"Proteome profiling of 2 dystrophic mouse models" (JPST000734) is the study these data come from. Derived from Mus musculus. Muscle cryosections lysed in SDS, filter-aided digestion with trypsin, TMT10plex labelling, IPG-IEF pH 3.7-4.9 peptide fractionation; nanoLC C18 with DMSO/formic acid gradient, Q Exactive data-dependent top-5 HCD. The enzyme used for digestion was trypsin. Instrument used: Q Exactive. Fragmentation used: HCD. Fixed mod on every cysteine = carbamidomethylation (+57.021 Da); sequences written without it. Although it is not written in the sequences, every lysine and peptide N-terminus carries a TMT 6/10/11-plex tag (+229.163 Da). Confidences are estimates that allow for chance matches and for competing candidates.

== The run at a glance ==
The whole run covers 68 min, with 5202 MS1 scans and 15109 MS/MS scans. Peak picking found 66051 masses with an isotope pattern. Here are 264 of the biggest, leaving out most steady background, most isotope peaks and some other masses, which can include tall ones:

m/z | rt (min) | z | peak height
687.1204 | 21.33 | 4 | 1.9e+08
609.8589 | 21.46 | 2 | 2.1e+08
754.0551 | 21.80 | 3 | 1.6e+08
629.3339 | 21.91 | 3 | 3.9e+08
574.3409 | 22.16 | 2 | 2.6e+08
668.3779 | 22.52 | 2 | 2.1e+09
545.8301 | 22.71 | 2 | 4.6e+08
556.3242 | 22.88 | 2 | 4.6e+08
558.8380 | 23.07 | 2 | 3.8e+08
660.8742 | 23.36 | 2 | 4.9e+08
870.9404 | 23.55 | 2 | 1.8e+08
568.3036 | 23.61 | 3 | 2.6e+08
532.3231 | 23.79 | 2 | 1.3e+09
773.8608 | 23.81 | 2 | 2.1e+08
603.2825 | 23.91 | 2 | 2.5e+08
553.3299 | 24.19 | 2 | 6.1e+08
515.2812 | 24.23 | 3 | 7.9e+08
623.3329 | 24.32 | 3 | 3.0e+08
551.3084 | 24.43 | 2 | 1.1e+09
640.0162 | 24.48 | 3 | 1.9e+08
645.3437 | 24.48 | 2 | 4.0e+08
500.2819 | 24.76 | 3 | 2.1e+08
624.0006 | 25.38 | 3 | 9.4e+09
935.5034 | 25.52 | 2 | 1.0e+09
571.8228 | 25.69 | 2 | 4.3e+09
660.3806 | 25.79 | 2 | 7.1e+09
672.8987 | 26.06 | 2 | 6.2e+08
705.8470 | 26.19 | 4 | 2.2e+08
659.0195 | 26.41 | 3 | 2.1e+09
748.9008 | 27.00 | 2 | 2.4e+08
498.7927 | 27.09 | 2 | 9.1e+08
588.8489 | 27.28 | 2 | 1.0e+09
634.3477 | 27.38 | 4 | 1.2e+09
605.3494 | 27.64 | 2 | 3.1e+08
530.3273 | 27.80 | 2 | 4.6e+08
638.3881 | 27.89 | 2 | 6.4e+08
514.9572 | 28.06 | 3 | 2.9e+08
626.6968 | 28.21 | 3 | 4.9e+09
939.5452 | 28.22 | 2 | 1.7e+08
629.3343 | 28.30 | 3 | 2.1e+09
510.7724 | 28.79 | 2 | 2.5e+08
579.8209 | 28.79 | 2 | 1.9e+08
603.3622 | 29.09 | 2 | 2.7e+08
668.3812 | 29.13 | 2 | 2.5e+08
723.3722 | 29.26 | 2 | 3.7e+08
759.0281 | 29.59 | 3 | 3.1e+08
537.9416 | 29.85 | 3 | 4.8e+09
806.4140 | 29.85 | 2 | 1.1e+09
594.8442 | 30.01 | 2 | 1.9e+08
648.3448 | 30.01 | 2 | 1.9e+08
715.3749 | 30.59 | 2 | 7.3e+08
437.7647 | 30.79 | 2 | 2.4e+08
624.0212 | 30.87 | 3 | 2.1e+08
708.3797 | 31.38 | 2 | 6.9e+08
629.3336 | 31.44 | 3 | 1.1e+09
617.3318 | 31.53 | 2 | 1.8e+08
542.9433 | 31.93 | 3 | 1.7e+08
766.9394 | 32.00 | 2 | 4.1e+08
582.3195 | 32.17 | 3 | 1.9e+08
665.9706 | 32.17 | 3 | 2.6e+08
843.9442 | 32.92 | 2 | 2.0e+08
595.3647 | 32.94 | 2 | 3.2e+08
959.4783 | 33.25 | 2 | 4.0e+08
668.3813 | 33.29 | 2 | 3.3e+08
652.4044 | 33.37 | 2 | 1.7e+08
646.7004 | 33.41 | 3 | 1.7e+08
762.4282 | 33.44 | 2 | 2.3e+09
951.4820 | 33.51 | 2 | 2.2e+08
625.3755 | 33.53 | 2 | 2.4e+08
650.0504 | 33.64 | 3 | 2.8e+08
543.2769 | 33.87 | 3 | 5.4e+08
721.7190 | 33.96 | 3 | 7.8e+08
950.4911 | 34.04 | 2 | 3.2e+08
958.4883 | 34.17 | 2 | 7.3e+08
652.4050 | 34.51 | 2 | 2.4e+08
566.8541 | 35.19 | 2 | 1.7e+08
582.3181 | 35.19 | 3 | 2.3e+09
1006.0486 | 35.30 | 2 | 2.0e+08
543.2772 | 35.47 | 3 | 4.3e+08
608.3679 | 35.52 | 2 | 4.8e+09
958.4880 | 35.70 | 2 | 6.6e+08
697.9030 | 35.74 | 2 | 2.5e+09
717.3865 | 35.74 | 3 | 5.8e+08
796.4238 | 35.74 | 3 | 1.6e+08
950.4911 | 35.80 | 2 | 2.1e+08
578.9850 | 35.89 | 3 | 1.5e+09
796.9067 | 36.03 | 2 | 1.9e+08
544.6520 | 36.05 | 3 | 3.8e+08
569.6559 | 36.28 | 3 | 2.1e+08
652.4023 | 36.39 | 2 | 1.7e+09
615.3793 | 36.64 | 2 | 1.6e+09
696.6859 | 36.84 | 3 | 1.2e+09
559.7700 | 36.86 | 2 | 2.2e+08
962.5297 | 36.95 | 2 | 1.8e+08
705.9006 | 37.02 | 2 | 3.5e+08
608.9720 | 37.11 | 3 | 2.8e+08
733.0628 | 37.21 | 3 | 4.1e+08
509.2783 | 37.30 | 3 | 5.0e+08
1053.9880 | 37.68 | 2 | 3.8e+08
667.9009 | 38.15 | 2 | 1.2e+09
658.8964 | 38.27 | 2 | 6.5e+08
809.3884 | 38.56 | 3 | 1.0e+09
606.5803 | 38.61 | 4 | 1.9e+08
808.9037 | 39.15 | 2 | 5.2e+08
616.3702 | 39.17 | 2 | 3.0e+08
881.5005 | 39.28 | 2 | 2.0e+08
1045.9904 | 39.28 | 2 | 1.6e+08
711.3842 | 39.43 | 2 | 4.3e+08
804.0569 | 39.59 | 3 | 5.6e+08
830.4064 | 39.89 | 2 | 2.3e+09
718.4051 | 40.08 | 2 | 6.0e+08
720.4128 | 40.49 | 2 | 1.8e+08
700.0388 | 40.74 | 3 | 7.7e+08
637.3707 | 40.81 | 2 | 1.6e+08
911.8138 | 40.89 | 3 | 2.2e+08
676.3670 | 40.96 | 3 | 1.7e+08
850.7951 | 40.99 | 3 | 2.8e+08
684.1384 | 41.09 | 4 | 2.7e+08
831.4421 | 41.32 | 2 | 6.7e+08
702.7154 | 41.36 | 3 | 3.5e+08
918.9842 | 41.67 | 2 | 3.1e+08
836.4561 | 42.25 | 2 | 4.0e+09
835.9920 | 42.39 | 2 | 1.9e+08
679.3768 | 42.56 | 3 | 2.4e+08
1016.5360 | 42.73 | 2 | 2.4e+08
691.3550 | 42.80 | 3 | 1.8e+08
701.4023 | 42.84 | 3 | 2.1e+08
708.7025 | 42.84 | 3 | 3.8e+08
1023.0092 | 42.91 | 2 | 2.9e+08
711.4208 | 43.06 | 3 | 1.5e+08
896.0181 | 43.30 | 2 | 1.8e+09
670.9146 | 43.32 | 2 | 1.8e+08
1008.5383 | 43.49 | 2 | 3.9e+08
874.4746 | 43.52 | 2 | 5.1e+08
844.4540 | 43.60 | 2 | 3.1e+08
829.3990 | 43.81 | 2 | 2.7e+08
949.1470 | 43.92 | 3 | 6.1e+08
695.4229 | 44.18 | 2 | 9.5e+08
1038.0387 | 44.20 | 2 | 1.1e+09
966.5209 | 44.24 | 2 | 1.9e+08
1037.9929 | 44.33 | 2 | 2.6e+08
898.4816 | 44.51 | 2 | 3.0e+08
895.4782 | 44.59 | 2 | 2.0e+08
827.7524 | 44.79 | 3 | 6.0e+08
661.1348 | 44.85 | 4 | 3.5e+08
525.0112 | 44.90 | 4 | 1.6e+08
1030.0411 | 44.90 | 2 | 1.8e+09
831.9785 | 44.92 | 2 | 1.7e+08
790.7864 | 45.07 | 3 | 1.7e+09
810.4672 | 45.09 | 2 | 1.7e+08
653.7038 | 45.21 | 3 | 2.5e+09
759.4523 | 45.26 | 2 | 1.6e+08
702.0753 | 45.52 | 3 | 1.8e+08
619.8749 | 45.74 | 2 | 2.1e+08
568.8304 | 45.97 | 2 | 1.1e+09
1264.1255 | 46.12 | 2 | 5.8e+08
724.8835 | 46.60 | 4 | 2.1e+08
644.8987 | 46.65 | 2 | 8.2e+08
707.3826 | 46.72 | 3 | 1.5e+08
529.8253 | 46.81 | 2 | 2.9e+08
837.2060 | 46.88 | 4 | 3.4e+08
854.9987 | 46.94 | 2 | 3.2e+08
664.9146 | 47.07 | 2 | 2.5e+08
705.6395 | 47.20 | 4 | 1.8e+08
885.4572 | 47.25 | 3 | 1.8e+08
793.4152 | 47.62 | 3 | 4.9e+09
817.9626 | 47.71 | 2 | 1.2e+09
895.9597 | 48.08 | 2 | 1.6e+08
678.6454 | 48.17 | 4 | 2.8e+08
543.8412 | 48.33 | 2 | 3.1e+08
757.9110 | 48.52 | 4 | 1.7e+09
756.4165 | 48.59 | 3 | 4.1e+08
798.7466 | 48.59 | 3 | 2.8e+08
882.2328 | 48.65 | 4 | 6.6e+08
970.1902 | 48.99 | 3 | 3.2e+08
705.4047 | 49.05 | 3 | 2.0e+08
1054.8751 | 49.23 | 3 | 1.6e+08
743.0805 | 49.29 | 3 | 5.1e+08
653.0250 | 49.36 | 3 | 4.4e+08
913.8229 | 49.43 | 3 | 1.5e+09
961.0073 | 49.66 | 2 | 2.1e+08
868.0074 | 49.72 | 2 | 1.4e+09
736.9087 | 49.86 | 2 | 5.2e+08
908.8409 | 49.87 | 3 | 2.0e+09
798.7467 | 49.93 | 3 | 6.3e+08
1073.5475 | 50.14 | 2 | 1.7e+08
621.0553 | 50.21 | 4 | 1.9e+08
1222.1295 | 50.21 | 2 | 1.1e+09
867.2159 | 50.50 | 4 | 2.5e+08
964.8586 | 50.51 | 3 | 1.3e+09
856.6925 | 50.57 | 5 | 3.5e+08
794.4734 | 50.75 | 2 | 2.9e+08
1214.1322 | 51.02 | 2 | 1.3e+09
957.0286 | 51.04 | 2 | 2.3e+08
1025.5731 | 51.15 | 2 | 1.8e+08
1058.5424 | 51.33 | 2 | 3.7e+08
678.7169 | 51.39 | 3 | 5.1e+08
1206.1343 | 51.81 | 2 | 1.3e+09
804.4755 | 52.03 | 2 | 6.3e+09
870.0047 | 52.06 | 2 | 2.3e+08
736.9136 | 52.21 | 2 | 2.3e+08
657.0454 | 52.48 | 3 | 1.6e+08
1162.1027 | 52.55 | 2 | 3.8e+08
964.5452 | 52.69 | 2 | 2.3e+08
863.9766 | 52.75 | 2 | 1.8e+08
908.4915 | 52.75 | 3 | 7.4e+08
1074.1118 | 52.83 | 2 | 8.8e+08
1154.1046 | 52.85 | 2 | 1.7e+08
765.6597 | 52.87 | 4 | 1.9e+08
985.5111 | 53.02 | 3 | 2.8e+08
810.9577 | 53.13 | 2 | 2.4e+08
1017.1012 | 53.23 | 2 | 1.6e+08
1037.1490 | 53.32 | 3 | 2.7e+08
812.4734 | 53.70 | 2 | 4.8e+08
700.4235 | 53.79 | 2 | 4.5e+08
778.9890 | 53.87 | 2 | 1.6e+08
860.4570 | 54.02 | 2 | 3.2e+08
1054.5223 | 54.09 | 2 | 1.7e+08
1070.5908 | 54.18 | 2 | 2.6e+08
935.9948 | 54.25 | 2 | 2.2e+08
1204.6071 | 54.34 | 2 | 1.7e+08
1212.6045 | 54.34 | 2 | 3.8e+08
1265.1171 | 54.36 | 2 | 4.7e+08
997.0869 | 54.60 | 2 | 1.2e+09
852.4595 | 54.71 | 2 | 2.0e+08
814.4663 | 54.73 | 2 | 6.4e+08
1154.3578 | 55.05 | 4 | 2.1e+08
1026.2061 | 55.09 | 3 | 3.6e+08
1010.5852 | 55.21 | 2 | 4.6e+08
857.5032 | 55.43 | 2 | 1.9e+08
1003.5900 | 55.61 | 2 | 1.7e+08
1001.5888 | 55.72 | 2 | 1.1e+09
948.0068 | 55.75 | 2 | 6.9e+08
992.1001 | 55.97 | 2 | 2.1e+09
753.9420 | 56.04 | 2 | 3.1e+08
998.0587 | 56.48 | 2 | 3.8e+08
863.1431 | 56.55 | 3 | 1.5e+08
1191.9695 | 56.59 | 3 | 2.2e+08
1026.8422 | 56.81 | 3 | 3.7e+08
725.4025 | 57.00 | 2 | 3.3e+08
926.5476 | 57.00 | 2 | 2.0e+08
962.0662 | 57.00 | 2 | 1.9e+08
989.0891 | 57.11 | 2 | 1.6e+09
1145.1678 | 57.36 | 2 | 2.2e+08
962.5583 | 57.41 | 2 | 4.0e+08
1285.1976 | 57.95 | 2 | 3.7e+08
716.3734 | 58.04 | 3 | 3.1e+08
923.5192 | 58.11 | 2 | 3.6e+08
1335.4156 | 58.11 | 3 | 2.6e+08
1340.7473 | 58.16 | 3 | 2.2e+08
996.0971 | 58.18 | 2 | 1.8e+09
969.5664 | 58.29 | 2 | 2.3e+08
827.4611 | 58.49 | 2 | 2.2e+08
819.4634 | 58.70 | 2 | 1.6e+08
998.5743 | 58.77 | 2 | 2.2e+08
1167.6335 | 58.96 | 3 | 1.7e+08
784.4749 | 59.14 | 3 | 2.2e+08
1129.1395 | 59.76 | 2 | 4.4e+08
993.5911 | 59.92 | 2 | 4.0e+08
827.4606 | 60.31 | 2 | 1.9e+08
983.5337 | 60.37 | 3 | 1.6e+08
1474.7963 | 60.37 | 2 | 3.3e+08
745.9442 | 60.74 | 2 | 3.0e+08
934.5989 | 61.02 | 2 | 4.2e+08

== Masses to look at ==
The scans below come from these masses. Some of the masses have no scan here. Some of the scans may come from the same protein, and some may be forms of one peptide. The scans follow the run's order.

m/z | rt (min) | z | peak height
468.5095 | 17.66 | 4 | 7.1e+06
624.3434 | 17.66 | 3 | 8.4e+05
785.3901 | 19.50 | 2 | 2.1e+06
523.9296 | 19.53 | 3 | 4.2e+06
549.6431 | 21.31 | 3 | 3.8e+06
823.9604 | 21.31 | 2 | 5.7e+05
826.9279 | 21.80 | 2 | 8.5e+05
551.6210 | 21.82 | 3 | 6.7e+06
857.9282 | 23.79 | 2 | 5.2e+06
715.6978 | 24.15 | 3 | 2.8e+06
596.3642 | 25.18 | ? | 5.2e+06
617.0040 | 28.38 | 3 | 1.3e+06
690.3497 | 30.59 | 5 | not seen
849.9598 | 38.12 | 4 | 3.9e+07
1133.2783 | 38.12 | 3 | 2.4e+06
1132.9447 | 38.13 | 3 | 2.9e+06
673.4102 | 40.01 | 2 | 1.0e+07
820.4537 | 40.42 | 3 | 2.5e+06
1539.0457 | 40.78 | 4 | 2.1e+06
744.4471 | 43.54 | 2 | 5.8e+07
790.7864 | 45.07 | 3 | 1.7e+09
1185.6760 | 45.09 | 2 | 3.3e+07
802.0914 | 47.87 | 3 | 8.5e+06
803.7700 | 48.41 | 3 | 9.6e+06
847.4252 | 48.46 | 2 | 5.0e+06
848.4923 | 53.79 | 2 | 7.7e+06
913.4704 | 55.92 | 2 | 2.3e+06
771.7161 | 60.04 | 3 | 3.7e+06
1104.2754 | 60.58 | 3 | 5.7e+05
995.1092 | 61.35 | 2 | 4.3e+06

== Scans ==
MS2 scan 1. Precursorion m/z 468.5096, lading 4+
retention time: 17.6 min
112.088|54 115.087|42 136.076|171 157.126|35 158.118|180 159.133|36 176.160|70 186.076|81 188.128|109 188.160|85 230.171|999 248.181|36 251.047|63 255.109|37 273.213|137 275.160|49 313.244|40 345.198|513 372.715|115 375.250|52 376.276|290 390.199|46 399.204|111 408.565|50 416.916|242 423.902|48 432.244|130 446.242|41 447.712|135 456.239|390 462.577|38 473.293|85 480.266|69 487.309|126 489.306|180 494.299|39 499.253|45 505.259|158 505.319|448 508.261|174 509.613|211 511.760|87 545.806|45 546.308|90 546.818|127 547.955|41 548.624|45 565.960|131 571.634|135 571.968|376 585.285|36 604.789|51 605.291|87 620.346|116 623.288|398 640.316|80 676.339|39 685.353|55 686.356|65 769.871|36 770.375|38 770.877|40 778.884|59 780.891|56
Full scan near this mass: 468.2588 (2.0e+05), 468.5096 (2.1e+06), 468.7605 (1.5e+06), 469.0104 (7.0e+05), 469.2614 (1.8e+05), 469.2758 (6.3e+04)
Hits:
1. DYDRDKDEK - 0.99
Source protein: Reticulocalbin-1 (Rcn1, Q05186)
Explained peaks: 376.276 is y1, 505.319 is y2, 620.346 is y3, 489.306 is y4++, 546.818 is y5++, 416.916 is y6+++, 509.613 is y8+++, 345.198 is b1, 508.261 is b2, 623.288 is b3, 390.199 is b4++, 447.712 is b5++, 456.239 is b7+++, 499.253 is b8+++, 487.309 is y2-H2O, 480.266 is a2, 473.293 is int. DK, 112.088 is Imm-R-NH3, 136.076 is Imm-Y, 230.171 is intact tag

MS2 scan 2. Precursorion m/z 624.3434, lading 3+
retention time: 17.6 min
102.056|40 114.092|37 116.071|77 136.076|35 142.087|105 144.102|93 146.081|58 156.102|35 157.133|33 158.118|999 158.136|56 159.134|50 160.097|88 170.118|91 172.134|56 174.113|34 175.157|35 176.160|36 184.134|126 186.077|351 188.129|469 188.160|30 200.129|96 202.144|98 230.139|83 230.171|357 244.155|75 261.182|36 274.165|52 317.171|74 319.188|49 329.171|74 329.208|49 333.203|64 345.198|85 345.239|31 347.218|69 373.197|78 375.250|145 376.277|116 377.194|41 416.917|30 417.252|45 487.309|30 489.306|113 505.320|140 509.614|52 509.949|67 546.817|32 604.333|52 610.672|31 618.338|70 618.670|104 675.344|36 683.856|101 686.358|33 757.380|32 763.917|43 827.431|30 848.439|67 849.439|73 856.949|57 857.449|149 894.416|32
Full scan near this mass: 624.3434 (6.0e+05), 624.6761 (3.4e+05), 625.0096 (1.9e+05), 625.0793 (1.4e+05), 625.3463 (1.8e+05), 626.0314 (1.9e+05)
Same neutral mass as scan 1, at another charge and at about the same time. The peaks in common include scan 1's b1, y1, y2, y4++, y5++, y6+++ and y8+++.
Hits:
1. DYDRDKDEK - 0.98
Source protein: Reticulocalbin-1 (Rcn1, Q05186)
Explained peaks: 376.277 is y1, 505.320 is y2, 489.306 is y4++, 546.817 is y5++, 416.917 is y6+++, 763.917 is y8++, 509.614 is y8+++, 345.198 is b1, 894.416 is b5, 683.856 is b7++, 487.309 is y2-H2O, 244.155 is y2-H2O++, 675.344 is b7-NH3++, 618.338 is prec-H2O+++, 618.670 is prec-NH3+++, 102.056 is Imm-E, 136.076 is Imm-Y, 230.171 is intact tag, 417.252 is y6+++ M+1, 509.949 is y8+++ M+1

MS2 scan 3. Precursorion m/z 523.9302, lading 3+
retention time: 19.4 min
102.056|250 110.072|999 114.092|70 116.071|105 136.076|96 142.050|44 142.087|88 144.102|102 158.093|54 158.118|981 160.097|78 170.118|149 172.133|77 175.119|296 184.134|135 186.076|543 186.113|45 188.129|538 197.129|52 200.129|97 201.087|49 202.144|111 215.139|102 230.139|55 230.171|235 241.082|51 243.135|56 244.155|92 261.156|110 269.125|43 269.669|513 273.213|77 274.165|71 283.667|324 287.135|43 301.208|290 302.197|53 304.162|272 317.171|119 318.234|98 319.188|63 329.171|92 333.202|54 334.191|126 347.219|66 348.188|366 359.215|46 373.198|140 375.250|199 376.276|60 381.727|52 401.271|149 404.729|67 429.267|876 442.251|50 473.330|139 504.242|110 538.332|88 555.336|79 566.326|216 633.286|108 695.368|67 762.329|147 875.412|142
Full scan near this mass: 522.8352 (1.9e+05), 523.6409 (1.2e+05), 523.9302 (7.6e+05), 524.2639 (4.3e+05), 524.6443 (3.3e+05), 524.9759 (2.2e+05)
Hits:
1. AQHELEEAEER - 0.99
Source protein: Myosin-3 (Myh3, P13541)
Explained peaks: 175.119 is y1, 304.162 is y2, 504.242 is y4, 633.286 is y5, 762.329 is y6, 875.412 is y7, 301.208 is b1, 429.267 is b2, 566.326 is b3, 283.667 is b3++, 695.368 is b4, 348.188 is b4++, 404.729 is b5++, 158.093 is y1-NH3, 287.135 is y2-NH3, 273.213 is a1, 401.271 is a2, 538.332 is a3, 201.087 is int. EA, 215.139 is int. EL-CO, 243.135 is int. EL, 102.056 is Imm-E, 110.072 is Imm-H, 230.171 is intact tag

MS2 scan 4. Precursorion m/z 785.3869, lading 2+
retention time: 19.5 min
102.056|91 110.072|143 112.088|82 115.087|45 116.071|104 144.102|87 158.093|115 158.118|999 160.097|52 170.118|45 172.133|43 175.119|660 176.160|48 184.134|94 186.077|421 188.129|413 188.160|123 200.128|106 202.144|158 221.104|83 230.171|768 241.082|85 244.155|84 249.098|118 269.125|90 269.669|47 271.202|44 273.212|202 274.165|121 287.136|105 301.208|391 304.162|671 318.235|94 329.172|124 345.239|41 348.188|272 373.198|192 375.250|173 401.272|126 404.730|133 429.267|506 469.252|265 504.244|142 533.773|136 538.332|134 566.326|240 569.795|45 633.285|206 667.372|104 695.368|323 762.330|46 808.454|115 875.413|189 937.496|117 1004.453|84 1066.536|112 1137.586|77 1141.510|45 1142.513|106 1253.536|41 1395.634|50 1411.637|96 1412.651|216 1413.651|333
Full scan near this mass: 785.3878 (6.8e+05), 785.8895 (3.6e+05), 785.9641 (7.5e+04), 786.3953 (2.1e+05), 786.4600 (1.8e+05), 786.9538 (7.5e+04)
Same neutral mass as scan 3, in a different charge state and at about the same time. Shared peaks include scan 3's b4, b5++, y1, y2, y4, y5, y6 and y7.
Hits:
1. AQHELEEAEER - 0.90
Source protein: Myosin-3 (Myh3, P13541)
Explained peaks: 175.119 is y1, 304.162 is y2, 504.244 is y4, 633.285 is y5, 762.330 is y6, 875.413 is y7, 1004.453 is y8, 1141.510 is y9, 301.208 is b1, 429.267 is b2, 566.326 is b3, 695.368 is b4, 808.454 is b5, 404.730 is b5++, 937.496 is b6, 469.252 is b6++, 1066.536 is b7, 533.773 is b7++, 1137.586 is b8, 158.093 is y1-NH3, 287.136 is y2-NH3, 273.212 is a1, 401.272 is a2, 538.332 is a3, 667.372 is a4, 102.056 is Imm-E, 110.072 is Imm-H, 112.088 is Imm-R-NH3, 230.171 is intact tag

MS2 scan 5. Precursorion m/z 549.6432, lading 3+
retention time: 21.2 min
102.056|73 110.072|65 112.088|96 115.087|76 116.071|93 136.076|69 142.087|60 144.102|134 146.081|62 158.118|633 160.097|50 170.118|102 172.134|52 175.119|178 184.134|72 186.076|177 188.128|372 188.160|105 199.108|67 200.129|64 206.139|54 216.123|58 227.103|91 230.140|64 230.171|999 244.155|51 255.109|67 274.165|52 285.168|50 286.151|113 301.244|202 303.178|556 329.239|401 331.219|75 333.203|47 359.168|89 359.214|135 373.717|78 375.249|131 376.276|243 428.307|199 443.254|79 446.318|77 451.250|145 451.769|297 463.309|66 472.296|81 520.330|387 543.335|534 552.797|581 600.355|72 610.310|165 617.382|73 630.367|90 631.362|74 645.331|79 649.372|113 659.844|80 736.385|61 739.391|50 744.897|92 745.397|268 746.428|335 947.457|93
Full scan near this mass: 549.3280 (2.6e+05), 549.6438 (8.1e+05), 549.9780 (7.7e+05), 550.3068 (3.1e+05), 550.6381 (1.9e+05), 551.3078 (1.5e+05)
Hits:
1. VVDSDRPEGSK - 0.99
Source protein: Cadherin-13 (Cdh13, Q9WTR5)
Explained peaks: 376.276 is y1, 463.309 is y2, 520.330 is y3, 649.372 is y4, 746.428 is y5, 373.717 is y5++, 451.769 is y6++, 552.797 is y8++, 610.310 is y9++, 659.844 is y10++, 329.239 is b1, 428.307 is b2, 543.335 is b3, 630.367 is b4, 745.397 is b5, 451.250 is b6++, 631.362 is y4-H2O, 443.254 is y6-NH3++, 301.244 is a1, 199.108 is int. PE-CO, 227.103 is int. PE, 359.168 is int. SDR, 102.056 is Imm-E, 112.088 is Imm-R-NH3, 230.171 is intact tag

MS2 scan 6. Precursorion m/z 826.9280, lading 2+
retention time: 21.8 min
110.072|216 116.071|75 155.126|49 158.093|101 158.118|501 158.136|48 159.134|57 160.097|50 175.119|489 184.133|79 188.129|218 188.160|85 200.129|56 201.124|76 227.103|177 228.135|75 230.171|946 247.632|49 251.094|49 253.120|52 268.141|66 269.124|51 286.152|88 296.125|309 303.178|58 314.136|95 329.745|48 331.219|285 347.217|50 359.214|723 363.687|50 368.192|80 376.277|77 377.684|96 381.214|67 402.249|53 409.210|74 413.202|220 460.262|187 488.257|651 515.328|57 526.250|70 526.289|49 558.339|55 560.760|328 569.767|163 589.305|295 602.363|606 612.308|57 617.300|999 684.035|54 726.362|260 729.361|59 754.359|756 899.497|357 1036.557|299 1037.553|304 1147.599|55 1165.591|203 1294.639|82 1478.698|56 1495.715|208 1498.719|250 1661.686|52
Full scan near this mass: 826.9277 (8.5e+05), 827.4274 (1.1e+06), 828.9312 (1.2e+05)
Hits:
1. EEEHAPESIVQR - 0.99
Source protein: a variant or close relative of Cardiomyopathy-associated protein 5 (Cmya5, Q70KF4)
Explained peaks: 175.119 is y1, 303.178 is y2, 402.249 is y3, 515.328 is y4, 602.363 is y5, 899.497 is y8, 1036.557 is y9, 1165.591 is y10, 1294.639 is y11, 359.214 is b1, 488.257 is b2, 617.300 is b3, 754.359 is b4, 526.250 is b7++, 569.767 is b8++, 158.093 is y1-NH3, 286.152 is y2-NH3, 1147.599 is y10-H2O, 560.760 is b8-H2O++, 331.219 is a1, 460.262 is a2, 589.305 is a3, 726.362 is a4, 201.124 is int. SI, 227.103 is int. PE, 228.135 is int. VQ, 296.125 is int. PES-H2O, 314.136 is int. PES, 526.289 is int. PESIV, 110.072 is Imm-H, 230.171 is intact tag, 1037.553 is y9 M+1

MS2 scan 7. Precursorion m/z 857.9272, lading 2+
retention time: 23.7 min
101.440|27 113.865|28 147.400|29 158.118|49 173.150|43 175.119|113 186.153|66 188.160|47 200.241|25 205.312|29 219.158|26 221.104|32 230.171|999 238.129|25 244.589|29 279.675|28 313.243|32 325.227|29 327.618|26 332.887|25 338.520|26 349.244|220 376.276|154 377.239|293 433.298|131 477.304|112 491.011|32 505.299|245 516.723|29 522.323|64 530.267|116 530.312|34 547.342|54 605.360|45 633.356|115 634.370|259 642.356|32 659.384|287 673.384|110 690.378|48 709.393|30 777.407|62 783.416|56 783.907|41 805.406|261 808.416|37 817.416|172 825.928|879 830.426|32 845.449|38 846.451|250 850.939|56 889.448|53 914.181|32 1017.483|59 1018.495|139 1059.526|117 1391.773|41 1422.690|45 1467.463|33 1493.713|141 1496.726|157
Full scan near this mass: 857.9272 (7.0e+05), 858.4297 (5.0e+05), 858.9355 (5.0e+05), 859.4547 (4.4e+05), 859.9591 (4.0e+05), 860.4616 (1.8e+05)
Hits:
1. FQQGDM[Oxidation]ESNGK - 0.99
Source protein: Glucose-6-phosphate isomerase (Gpi, P06745)
Explained peaks: 376.276 is y1, 433.298 is y2, 547.342 is y3, 634.370 is y4, 377.239 is b1, 505.299 is b2, 633.356 is b3, 690.378 is b4, 805.406 is b5, 530.312 is y3-NH3, 846.451 is y6-CH4SO, 1018.495 is y8-CH4SO, 1017.483 is b7-CH4SO, 349.244 is a1, 477.304 is a2, 605.360 is a3, 777.407 is a5, 825.928 is prec-CH4SO++, 230.171 is intact tag

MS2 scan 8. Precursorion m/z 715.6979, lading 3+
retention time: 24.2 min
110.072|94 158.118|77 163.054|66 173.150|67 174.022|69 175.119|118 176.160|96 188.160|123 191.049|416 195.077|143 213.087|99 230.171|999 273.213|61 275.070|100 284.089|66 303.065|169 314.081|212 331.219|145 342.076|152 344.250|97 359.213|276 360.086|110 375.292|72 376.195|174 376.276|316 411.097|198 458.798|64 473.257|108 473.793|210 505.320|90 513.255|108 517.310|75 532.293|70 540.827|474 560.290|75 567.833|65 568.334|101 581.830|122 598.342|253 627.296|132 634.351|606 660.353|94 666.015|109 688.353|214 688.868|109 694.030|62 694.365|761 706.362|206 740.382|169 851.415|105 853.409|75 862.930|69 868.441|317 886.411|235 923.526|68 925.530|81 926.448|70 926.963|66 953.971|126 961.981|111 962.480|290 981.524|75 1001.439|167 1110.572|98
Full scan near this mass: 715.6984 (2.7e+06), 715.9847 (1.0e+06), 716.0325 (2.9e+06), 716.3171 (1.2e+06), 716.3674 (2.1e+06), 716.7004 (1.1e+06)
Hits:
1. ENSQM[Oxidation]DDKW[Dioxidation]EK - 0.90
Source protein: Vacuolar protein sorting-associated protein 35 (Vps35, Q9EQH3)
Explained peaks: 376.276 is y1, 505.320 is y2, 540.827 is y4++, 598.342 is y5++, 359.213 is b1, 473.257 is b2, 560.290 is b3, 688.353 is b4, 706.362 is y3-NH3, 886.411 is b6-CH4SO, 1001.439 is b7-CH4SO, 331.219 is a1, 532.293 is a3, 660.353 is a4, 694.365 is prec-CH4SO+++, 230.171 is intact tag

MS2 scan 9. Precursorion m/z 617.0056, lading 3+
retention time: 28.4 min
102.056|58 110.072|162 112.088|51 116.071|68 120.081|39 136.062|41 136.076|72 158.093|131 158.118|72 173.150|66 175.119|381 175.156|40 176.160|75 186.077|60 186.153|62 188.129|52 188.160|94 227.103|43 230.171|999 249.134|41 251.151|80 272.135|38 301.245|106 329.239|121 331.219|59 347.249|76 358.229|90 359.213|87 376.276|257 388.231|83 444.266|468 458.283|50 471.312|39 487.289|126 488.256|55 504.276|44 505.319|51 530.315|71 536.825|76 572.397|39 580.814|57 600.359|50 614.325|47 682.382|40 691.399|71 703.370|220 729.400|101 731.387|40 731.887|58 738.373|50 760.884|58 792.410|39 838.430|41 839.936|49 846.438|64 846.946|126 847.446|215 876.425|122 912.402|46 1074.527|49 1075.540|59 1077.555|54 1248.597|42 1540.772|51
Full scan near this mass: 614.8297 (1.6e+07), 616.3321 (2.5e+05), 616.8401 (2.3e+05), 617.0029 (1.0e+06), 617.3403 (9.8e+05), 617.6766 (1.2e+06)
Hits:
1. VDGKDVM[Dioxidation]PEVNR - 0.90
Source protein: Glucose-6-phosphate isomerase (Gpi, P06745)
Explained peaks: 175.119 is y1, 388.231 is y3, 614.325 is y5, 876.425 is y7, 703.370 is y10++, 760.884 is y11++, 329.239 is b1, 444.266 is b2, 487.289 is b5++, 536.825 is b6++, 731.387 is b9++, 158.093 is y1-NH3, 272.135 is y2-NH3, 301.245 is a1, 530.315 is int. DGK, 102.056 is Imm-E, 112.088 is Imm-R-NH3, 230.171 is intact tag, 731.887 is b9++ M+1

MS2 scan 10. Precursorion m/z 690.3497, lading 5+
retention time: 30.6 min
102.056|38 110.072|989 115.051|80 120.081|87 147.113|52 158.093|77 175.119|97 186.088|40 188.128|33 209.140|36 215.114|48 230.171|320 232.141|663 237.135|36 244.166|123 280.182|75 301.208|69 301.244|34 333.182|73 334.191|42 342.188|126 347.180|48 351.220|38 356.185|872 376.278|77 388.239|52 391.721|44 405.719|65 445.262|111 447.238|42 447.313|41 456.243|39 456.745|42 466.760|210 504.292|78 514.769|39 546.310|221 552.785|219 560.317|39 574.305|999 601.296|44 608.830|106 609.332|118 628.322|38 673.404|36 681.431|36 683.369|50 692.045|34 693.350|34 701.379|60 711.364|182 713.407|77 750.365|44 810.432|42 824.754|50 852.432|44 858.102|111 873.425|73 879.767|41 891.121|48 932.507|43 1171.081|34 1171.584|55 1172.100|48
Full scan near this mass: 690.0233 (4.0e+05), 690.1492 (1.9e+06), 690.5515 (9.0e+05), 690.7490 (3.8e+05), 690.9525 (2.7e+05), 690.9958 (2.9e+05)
Hits:
1. ASGEHVTEEEIESLMKDGDKNNDGR - 0.90
Source protein: Troponin C, skeletal muscle (Tnnc2, P20801)
Explained peaks: 175.119 is y1, 232.141 is y2, 932.507 is y6, 466.760 is y6++, 552.785 is y8++, 301.208 is b1, 388.239 is b2, 445.262 is b3, 574.305 is b4, 711.364 is b5, 356.185 is b5++, 810.432 is b6, 405.719 is b6++, 456.243 is b7++, 158.093 is y1-NH3, 215.114 is y2-NH3, 601.296 is y9-H2O++, 693.350 is b5-H2O, 347.180 is b5-H2O++, 447.238 is b7-H2O++, 546.310 is a4, 683.369 is a5, 209.140 is int. HV-CO, 237.135 is int. HV, 701.379 is int. DKNN, 102.056 is Imm-E, 110.072 is Imm-H, 230.171 is intact tag, 456.745 is b7++ M+1

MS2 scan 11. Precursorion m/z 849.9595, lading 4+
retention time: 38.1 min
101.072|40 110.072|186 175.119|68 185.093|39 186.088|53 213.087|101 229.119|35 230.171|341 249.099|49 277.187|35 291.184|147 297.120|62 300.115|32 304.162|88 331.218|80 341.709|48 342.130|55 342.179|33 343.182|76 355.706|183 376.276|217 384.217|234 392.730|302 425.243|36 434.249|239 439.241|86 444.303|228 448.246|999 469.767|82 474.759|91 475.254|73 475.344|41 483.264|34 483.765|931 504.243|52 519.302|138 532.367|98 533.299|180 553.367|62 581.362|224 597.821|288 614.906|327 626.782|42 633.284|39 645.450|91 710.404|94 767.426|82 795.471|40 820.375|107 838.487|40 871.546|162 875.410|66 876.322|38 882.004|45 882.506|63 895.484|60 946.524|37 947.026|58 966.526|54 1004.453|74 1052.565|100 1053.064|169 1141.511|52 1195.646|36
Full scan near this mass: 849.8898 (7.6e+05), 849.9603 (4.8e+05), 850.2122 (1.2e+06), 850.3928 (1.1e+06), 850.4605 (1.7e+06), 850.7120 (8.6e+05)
Hits:
1. TLHEGQAVEVPDESSSSADKPELGVK - 0.99
Source protein: Cardiomyopathy-associated protein 5 (Cmya5, Q70KF4)
Explained peaks: 376.276 is y1, 475.344 is y2, 532.367 is y3, 645.450 is y4, 871.546 is y6, 614.906 is y7++, 838.487 is y12++, 882.004 is y13++, 946.524 is y14++, 1052.565 is y16++, 331.218 is b1, 444.303 is b2, 581.362 is b3, 291.184 is b3++, 710.404 is b4, 355.706 is b4++, 767.426 is b5, 384.217 is b5++, 895.484 is b6, 448.246 is b6++, 966.526 is b7, 483.765 is b7++, 533.299 is b8++, 597.821 is b9++, 439.241 is b6-H2O++, 474.759 is b7-H2O++, 475.254 is b7-NH3++, 553.367 is a3, 185.093 is int. PD-CO, 186.088 is int. GQ, 213.087 is int. PD, 229.119 is int. VE, 342.130 is int. PDE, 425.243 is int. VEVP, 101.072 is Imm-Q, 110.072 is Imm-H, 230.171 is intact tag, 882.506 is y13++ M+1, 947.026 is y14++ M+1, 1053.064 is y16++ M+1

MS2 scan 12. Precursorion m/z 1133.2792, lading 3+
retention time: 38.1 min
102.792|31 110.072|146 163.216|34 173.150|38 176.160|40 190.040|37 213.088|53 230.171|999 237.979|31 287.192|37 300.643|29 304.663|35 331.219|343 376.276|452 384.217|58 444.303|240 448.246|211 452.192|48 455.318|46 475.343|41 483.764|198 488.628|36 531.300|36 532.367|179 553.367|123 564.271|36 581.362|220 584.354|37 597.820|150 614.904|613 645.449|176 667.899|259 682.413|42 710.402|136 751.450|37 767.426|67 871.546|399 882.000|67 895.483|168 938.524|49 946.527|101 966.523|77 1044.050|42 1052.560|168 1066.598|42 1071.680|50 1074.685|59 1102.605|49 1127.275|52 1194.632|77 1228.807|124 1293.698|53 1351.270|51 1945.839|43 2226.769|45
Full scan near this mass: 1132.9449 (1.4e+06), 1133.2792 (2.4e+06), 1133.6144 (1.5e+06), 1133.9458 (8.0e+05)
Hits:
1. TLHEGQAVEVPDESSSSADKPELGVK isolated at M+1 - 0.99
Source protein: Cardiomyopathy-associated protein 5 (Cmya5, Q70KF4)
Explained peaks: 376.276 is y1, 475.343 is y2, 532.367 is y3, 645.449 is y4, 871.546 is y6, 1228.807 is y7, 614.904 is y7++, 751.450 is y10++, 882.000 is y13++, 946.527 is y14++, 1052.560 is y16++, 331.219 is b1, 444.303 is b2, 581.362 is b3, 710.402 is b4, 767.426 is b5, 384.217 is b5++, 895.483 is b6, 448.246 is b6++, 966.523 is b7, 483.764 is b7++, 1194.632 is b9, 597.820 is b9++, 1293.698 is b10, 1044.050 is y16-NH3++, 553.367 is a3, 682.413 is a4, 938.524 is a7, 1127.275 is prec-NH3+++, 213.088 is int. PD, 452.192 is int. HEGQ, 455.318 is int. KP, 110.072 is Imm-H, 230.171 is intact tag

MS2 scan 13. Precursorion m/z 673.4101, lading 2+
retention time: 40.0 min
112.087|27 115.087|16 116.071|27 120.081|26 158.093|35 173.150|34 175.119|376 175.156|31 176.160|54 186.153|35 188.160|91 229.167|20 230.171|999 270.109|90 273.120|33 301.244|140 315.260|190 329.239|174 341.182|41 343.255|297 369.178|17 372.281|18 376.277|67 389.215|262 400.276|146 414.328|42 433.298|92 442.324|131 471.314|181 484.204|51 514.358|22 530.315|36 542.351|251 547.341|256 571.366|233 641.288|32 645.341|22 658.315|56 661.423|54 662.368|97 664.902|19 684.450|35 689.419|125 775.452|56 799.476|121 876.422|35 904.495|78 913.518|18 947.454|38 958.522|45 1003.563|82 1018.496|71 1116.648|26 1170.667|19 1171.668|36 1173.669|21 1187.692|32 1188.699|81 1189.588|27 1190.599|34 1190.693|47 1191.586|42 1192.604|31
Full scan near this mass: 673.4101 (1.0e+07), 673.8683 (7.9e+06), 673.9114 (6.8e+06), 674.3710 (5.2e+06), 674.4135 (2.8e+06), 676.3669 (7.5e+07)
Hits:
1. LVEIDNGK - 0.99
Source protein: Prelamin-A/C (Lmna, P48678)
Explained peaks: 376.277 is y1, 433.298 is y2, 547.341 is y3, 662.368 is y4, 775.452 is y5, 904.495 is y6, 1003.563 is y7, 343.255 is b1, 442.324 is b2, 571.366 is b3, 684.450 is b4, 799.476 is b5, 913.518 is b6, 530.315 is y3-NH3, 645.341 is y4-NH3, 315.260 is a1, 414.328 is a2, 664.902 is prec-NH3++, 230.171 is intact tag
Probably mixed in: VAAAFPGDVDR/2 at m/z 673.87, with 175.119 is y1, 389.215 is y3, 400.276 is b2, 471.314 is b3, 542.351 is b4, 658.315 is y6, 689.419 is b5, 876.422 is y8, 947.454 is y9, 958.522 is b8, 1018.496 is y10

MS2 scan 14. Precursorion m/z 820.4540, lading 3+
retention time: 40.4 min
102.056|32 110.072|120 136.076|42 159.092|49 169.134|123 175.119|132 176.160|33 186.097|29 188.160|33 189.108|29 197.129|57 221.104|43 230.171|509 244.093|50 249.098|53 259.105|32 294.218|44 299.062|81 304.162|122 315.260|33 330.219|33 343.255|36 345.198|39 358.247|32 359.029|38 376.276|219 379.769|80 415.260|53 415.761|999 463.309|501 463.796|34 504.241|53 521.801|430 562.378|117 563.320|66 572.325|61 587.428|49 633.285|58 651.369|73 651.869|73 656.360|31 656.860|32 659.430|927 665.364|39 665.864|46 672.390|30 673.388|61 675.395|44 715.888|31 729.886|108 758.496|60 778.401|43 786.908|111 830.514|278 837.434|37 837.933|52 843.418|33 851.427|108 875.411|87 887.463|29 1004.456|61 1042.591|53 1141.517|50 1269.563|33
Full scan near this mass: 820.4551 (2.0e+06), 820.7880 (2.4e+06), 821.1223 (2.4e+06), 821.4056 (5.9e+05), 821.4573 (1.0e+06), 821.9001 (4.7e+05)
Hits:
1. KQDPDTWENEVPVSK - 0.99
Source protein: Ubiquitin carboxyl-terminal hydrolase 13 (Usp13, Q5BKP2)
Explained peaks: 376.276 is y1, 463.309 is y2, 562.378 is y3, 659.430 is y4, 330.219 is y4++, 758.496 is y5, 587.428 is b1, 294.218 is b1++, 358.247 is b2++, 830.514 is b3, 415.761 is b3++, 1042.591 is b5, 521.801 is b5++, 572.325 is b6++, 665.364 is b7++, 729.886 is b8++, 786.908 is b9++, 851.427 is b10++, 563.320 is b6-H2O++, 656.360 is b7-H2O++, 778.401 is b9-NH3++, 169.134 is int. VP-CO, 197.129 is int. VP, 244.093 is int. QD, 102.056 is Imm-E, 159.092 is Imm-W, 230.171 is intact tag, 656.860 is b7-H2O++ M+1, 665.864 is b7++ M+1

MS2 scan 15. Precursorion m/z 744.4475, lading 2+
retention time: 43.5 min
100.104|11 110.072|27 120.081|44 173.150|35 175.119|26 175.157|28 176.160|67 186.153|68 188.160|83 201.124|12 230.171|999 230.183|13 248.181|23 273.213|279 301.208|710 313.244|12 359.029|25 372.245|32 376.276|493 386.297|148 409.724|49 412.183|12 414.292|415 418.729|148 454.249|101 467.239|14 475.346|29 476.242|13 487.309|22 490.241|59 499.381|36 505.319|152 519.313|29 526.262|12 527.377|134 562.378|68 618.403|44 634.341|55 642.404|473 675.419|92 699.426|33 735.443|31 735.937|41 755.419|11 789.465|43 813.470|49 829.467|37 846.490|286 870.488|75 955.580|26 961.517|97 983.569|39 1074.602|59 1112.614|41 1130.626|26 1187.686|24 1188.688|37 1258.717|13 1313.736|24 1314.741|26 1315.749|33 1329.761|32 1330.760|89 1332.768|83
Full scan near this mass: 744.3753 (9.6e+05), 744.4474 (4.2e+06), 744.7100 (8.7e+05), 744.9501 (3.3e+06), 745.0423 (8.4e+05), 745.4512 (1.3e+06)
Hits:
1. AILDGNGLEK - 0.99
Source protein: Prostaglandin reductase 2 (Ptgr2, Q8VDQ1)
Explained peaks: 376.276 is y1, 505.319 is y2, 618.403 is y3, 675.419 is y4, 789.465 is y5, 846.490 is y6, 961.517 is y7, 1074.602 is y8, 1187.686 is y9, 301.208 is b1, 414.292 is b2, 527.377 is b3, 642.404 is b4, 699.426 is b5, 813.470 is b6, 870.488 is b7, 983.569 is b8, 1112.614 is b9, 487.309 is y2-H2O, 829.467 is y6-NH3, 273.213 is a1, 386.297 is a2, 499.381 is a3, 955.580 is a8, 735.443 is prec-H2O++, 735.937 is prec-NH3++, 230.171 is intact tag

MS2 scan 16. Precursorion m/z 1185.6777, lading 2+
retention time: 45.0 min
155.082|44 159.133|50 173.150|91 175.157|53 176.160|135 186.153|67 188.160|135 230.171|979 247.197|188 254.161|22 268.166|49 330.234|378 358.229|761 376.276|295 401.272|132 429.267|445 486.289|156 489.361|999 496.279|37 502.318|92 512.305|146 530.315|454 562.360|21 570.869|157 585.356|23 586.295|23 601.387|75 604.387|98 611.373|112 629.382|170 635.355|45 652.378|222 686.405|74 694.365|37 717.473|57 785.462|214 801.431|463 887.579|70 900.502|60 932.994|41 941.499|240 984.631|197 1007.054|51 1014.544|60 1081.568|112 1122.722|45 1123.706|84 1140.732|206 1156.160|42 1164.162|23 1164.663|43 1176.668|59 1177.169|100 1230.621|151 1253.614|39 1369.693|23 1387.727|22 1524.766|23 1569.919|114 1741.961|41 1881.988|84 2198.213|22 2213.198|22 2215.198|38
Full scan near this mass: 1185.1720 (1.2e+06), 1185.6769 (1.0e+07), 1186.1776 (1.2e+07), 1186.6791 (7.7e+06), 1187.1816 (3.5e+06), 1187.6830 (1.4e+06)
Hits:
1. QATVGDVNTDRPGLLDLK - 0.99
Source protein: Acyl-CoA-binding protein (Dbi, P31786)
Explained peaks: 376.276 is y1, 489.361 is y2, 604.387 is y3, 717.473 is y4, 887.579 is y6, 984.631 is y7, 1140.732 is y8, 1569.919 is y12, 785.462 is y12++, 1741.961 is y14, 358.229 is b1, 429.267 is b2, 530.315 is b3, 629.382 is b4, 686.405 is b5, 801.431 is b6, 900.502 is b7, 1014.544 is b8, 1230.621 is b10, 1881.988 is b16, 941.499 is b16++, 1122.722 is y8-H2O, 1123.706 is y8-NH3, 512.305 is b3-H2O, 611.373 is b4-H2O, 1369.693 is b11-NH3, 330.234 is a1, 401.272 is a2, 502.318 is a3, 601.387 is a4, 1176.668 is prec-H2O++, 1177.169 is prec-NH3++, 155.082 is int. PG, 254.161 is int. RP, 268.166 is int. PGL, 496.279 is int. PGLLD, 230.171 is intact tag

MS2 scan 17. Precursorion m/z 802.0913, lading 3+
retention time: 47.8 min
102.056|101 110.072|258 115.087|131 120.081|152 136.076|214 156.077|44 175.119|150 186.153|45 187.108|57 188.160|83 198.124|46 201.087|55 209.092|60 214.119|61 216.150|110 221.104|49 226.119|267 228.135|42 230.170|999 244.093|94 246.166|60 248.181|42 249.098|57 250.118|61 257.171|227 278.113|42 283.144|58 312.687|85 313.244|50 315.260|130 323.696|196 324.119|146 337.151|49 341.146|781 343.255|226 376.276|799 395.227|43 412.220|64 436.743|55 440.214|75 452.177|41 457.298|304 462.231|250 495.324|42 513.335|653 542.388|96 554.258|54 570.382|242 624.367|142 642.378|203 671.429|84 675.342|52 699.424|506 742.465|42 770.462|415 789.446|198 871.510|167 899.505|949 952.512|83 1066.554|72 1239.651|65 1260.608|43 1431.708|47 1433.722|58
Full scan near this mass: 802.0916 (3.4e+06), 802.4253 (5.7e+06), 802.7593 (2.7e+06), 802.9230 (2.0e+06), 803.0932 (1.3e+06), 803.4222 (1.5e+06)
Hits:
1. INLEAEPQDVNYFEHK - 0.99
Source protein: PDZ and LIM domain protein 3 (Pdlim3, A0A1B0GSX6)
Explained peaks: 376.276 is y1, 513.335 is y2, 257.171 is y2++, 642.378 is y3, 789.446 is y4, 395.227 is y4++, 952.512 is y5, 1066.554 is y6, 343.255 is b1, 457.298 is b2, 570.382 is b3, 699.424 is b4, 770.462 is b5, 899.505 is b6, 1239.651 is b9, 495.324 is y2-H2O, 624.367 is y3-H2O, 312.687 is y3-H2O++, 315.260 is a1, 542.388 is a3, 671.429 is a4, 742.465 is a5, 871.510 is a6, 198.124 is int. PQ-CO, 201.087 is int. EA, 214.119 is int. VN, 226.119 is int. PQ, 228.135 is int. NL, 244.093 is int. QD, 250.118 is int. NY-CO, 278.113 is int. NY, 341.146 is int. PQD, 440.214 is int. PQDV, 554.258 is int. PQDVN, 102.056 is Imm-E, 110.072 is Imm-H, 120.081 is Imm-F, 136.076 is Imm-Y, 230.170 is intact tag

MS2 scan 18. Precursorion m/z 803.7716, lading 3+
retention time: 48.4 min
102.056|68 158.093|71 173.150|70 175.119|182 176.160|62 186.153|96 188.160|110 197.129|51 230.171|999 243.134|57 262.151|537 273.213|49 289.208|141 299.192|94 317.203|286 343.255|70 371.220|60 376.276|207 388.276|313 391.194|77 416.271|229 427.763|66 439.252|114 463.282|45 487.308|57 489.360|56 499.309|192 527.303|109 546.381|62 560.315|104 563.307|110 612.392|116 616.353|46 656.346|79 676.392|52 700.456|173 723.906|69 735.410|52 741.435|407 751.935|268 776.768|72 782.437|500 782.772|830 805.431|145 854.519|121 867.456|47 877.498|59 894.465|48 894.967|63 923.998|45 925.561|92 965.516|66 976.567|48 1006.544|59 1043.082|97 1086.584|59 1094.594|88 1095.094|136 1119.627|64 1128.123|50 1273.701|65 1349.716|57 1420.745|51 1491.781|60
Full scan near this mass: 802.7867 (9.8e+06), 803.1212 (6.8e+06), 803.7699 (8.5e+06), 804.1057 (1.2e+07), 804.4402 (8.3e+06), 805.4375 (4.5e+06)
Hits:
1. SVM[Oxidation]LQ[Deamidated]IAATELEKEESR - 0.99
Source protein: Troponin I, fast skeletal muscle (Tnni2, P13412)
Explained peaks: 175.119 is y1, 262.151 is y2, 391.194 is y3, 877.498 is y5, 439.252 is y5++, 1006.544 is y6, 1119.627 is y7, 560.315 is y7++, 1349.716 is y9, 1420.745 is y10, 1491.781 is y11, 867.456 is y13++, 923.998 is y14++, 317.203 is b1, 416.271 is b2, 563.307 is b3, 676.392 is b4, 805.431 is b5, 158.093 is y1-NH3, 499.309 is b3-CH4SO, 612.392 is b4-CH4SO, 741.435 is b5-CH4SO, 854.519 is b6-CH4SO, 925.561 is b7-CH4SO, 289.208 is a1, 388.276 is a2, 782.437 is prec-CH4SO+++, 616.353 is int. EKE, 102.056 is Imm-E, 230.171 is intact tag, 782.772 is prec-CH4SO+++ M+1

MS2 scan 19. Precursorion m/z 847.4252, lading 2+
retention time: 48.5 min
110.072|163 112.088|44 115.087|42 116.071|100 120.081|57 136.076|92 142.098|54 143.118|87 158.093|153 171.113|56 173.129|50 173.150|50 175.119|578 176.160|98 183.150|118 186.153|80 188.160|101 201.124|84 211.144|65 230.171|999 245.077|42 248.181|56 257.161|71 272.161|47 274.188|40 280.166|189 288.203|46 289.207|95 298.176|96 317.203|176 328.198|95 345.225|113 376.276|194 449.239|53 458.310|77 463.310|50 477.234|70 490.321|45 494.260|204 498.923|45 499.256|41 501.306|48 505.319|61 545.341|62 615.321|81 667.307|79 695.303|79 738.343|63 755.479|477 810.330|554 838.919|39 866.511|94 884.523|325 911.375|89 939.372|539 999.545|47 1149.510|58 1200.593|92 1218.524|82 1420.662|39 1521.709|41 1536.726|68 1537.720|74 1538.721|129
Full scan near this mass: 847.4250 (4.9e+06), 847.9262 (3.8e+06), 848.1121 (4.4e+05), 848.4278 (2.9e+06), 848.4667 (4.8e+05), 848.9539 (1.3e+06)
Hits:
1. SCW[Dioxidation]DEPLSIAVR - 0.90
Source protein: Acyl-coenzyme A thioesterase 2, mitochondrial (Acot2, Q9QYR9) (or a close relative)
Explained peaks: 175.119 is y1, 274.188 is y2, 345.225 is y3, 458.310 is y4, 545.341 is y5, 755.479 is y7, 884.523 is y8, 999.545 is y9, 317.203 is b1, 477.234 is b2, 695.303 is b3, 810.330 is b4, 939.372 is b5, 1149.510 is b7, 1420.662 is b10, 158.093 is y1-NH3, 257.161 is y2-NH3, 328.198 is y3-NH3, 866.511 is y8-H2O, 1200.593 is y10-NH3, 1218.524 is b8-H2O, 289.207 is a1, 449.239 is a2, 667.307 is a3, 911.375 is a5, 838.919 is prec-NH3++, 143.118 is int. AV-CO, 171.113 is int. AV, 173.129 is int. LS-CO, 183.150 is int. PL-CO, 201.124 is int. LS, 211.144 is int. PL, 245.077 is int. DE, 272.161 is int. SIA, 280.166 is int. PLS-H2O, 298.176 is int. PLS, 112.088 is Imm-R-NH3, 230.171 is intact tag

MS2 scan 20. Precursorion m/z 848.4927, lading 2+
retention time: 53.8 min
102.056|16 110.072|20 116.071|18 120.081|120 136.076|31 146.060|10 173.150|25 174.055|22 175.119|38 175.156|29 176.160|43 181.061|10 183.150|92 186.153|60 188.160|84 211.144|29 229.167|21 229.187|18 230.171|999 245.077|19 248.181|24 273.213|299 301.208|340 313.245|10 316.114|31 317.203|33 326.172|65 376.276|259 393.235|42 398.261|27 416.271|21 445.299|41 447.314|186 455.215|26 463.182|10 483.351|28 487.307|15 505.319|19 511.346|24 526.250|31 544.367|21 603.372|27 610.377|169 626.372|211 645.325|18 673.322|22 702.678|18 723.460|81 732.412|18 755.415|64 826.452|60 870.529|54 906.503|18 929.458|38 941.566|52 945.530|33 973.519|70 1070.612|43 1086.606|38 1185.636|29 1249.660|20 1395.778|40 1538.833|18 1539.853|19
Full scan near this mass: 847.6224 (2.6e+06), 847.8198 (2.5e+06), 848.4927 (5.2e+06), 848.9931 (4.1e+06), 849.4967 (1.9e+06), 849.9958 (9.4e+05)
Hits:
1. APIDEAFLYAK - 0.99
Source protein: Xaa-Pro aminopeptidase 3 (Xpnpep3, B7ZMP1)
Explained peaks: 376.276 is y1, 447.314 is y2, 610.377 is y3, 723.460 is y4, 870.529 is y5, 941.566 is y6, 1070.612 is y7, 1185.636 is y8, 1395.778 is y10, 301.208 is b1, 398.261 is b2, 511.346 is b3, 626.372 is b4, 755.415 is b5, 826.452 is b6, 973.519 is b7, 1086.606 is b8, 1249.660 is b9, 273.213 is a1, 483.351 is a3, 945.530 is a7, 183.150 is int. PI-CO, 211.144 is int. PI, 245.077 is int. DE, 316.114 is int. DEA, 326.172 is int. PID, 455.215 is int. PIDE, 463.182 is int. DEAF, 526.250 is int. PIDEA, 673.322 is int. PIDEAF, 102.056 is Imm-E, 120.081 is Imm-F, 136.076 is Imm-Y, 230.171 is intact tag

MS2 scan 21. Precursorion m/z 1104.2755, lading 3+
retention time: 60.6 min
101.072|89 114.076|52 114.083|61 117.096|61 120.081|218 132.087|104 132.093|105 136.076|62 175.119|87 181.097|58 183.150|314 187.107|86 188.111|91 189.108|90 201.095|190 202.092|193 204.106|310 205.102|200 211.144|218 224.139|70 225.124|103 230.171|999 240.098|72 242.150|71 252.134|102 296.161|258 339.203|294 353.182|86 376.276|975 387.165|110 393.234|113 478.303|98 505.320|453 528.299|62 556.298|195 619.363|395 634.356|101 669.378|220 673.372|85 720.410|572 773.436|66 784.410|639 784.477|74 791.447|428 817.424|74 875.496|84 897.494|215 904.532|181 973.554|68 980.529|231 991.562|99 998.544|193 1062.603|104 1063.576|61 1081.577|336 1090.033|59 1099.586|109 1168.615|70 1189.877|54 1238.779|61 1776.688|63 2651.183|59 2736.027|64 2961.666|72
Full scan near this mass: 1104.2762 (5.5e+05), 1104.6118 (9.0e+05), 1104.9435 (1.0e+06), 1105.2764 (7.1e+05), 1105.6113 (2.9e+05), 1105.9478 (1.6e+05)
Hits:
1. YYLDITTPPTPLQLQQFASLATNEK - 0.99
Source protein: Nitric oxide synthase 1 (Nos1, Q9Z0J4)
Explained peaks: 376.276 is y1, 505.320 is y2, 619.363 is y3, 720.410 is y4, 791.447 is y5, 904.532 is y6, 991.562 is y7, 1062.603 is y8, 393.234 is b1, 556.298 is b2, 669.378 is b3, 784.410 is b4, 897.494 is b5, 998.544 is b6, 1099.586 is b7, 773.436 is y5-H2O, 973.554 is y7-H2O, 980.529 is b6-H2O, 1081.577 is b7-H2O, 528.299 is a2, 183.150 is int. PL-CO, 211.144 is int. PL, 242.150 is int. LQ, 296.161 is int. TPP, 339.203 is int. PLQ, 634.356 is int. PPTPLQ, 101.072 is Imm-Q, 120.081 is Imm-F, 136.076 is Imm-Y, 230.171 is intact tag

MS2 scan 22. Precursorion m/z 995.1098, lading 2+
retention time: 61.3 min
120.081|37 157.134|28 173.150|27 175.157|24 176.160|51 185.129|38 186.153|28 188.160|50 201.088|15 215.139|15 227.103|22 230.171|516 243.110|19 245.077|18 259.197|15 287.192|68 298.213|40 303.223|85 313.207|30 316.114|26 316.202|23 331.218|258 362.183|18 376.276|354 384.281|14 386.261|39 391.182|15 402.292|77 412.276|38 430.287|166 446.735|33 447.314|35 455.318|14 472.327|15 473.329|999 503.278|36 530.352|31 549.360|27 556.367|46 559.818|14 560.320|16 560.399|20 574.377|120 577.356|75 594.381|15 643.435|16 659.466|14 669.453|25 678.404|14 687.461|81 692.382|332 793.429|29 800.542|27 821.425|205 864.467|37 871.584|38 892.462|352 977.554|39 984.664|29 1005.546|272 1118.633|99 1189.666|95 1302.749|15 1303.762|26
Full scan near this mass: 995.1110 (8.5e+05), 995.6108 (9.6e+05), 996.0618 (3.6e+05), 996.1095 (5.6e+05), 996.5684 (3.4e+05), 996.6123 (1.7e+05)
Hits:
1. TVFDEAIIAILTPK - 0.99
Source protein: Rho-related GTP-binding protein RhoQ (Rhoq, Q8R527)
Explained peaks: 376.276 is y1, 473.329 is y2, 574.377 is y3, 687.461 is y4, 800.542 is y5, 871.584 is y6, 984.664 is y7, 331.218 is b1, 430.287 is b2, 577.356 is b3, 692.382 is b4, 821.425 is b5, 892.462 is b6, 1005.546 is b7, 1118.633 is b8, 1189.666 is b9, 1302.749 is b10, 455.318 is y2-H2O, 556.367 is y3-H2O, 669.453 is y4-H2O, 412.276 is b2-H2O, 303.223 is a1, 402.292 is a2, 549.360 is a3, 793.429 is a5, 864.467 is a6, 977.554 is a7, 157.134 is int. AI-CO, 185.129 is int. AI, 201.088 is int. EA, 215.139 is int. LT, 245.077 is int. DE, 298.213 is int. AII, 316.114 is int. DEA, 120.081 is Imm-F, 230.171 is intact tag

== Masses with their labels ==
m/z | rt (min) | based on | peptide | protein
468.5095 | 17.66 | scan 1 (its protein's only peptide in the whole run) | DYDRDKDEK | Rcn1 (rests on one peptide)
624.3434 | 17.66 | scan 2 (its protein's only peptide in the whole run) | DYDRDKDEK | Rcn1 (rests on one peptide)
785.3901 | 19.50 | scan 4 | AQHELEEAEER | Myh3
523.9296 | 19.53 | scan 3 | AQHELEEAEER | Myh3
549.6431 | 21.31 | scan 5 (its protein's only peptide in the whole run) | VVDSDRPEGSK | Cdh13 (rests on one peptide)
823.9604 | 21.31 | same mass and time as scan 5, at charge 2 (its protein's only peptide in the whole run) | VVDSDRPEGSK | Cdh13 (rests on one peptide)
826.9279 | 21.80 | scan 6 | EEEHAPESIVQR | a variant or close relative of Cmya5
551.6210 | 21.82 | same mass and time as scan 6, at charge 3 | EEEHAPESIVQR | a variant or close relative of Cmya5
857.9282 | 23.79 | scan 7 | FQQGDM[Oxidation]ESNGK | Gpi
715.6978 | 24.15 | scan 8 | ENSQM[Oxidation]DDKW[Dioxidation]EK | Vps35
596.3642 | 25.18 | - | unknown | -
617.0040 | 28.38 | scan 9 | VDGKDVM[Dioxidation]PEVNR | Gpi
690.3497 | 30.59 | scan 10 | ASGEHVTEEEIESLMKDGDKNNDGR | Tnnc2
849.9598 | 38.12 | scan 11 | TLHEGQAVEVPDESSSSADKPELGVK | Cmya5
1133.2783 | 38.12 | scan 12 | TLHEGQAVEVPDESSSSADKPELGVK isolated at M+1 | Cmya5
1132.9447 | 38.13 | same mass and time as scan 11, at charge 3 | TLHEGQAVEVPDESSSSADKPELGVK | Cmya5
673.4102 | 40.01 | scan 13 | LVEIDNGK | Lmna
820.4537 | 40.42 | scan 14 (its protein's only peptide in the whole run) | KQDPDTWENEVPVSK | Usp13 (rests on one peptide)
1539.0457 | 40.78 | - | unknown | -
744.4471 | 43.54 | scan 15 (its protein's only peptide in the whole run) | AILDGNGLEK | Ptgr2 (rests on one peptide)
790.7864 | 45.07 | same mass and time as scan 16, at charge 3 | QATVGDVNTDRPGLLDLK | Dbi
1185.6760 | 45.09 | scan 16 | QATVGDVNTDRPGLLDLK | Dbi
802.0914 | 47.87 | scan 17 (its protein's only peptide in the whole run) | INLEAEPQDVNYFEHK | Pdlim3 (rests on one peptide)
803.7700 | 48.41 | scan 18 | SVM[Oxidation]LQ[Deamidated]IAATELEKEESR | Tnni2
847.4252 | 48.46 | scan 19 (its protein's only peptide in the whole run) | SCW[Dioxidation]DEPLSIAVR | Acot2 (or a close relative) (rests on one peptide)
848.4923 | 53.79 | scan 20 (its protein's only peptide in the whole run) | APIDEAFLYAK | Xpnpep3 (rests on one peptide)
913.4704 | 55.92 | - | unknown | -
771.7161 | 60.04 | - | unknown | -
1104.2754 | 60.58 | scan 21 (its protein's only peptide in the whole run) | YYLDITTPPTPLQLQQFASLATNEK | Nos1 (rests on one peptide)
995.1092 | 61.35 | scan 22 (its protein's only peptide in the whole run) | TVFDEAIIAILTPK | Rhoq (rests on one peptide)

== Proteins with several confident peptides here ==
- Scans 6, 11 and 12: 2 peptides of Cardiomyopathy-associated protein 5 (Cmya5, Q70KF4) or of its close relatives.
- Scans 7 and 9: 2 peptides of Glucose-6-phosphate isomerase (Gpi, P06745). These scans cover residues 113-124 and 352-362 of its 558 residues.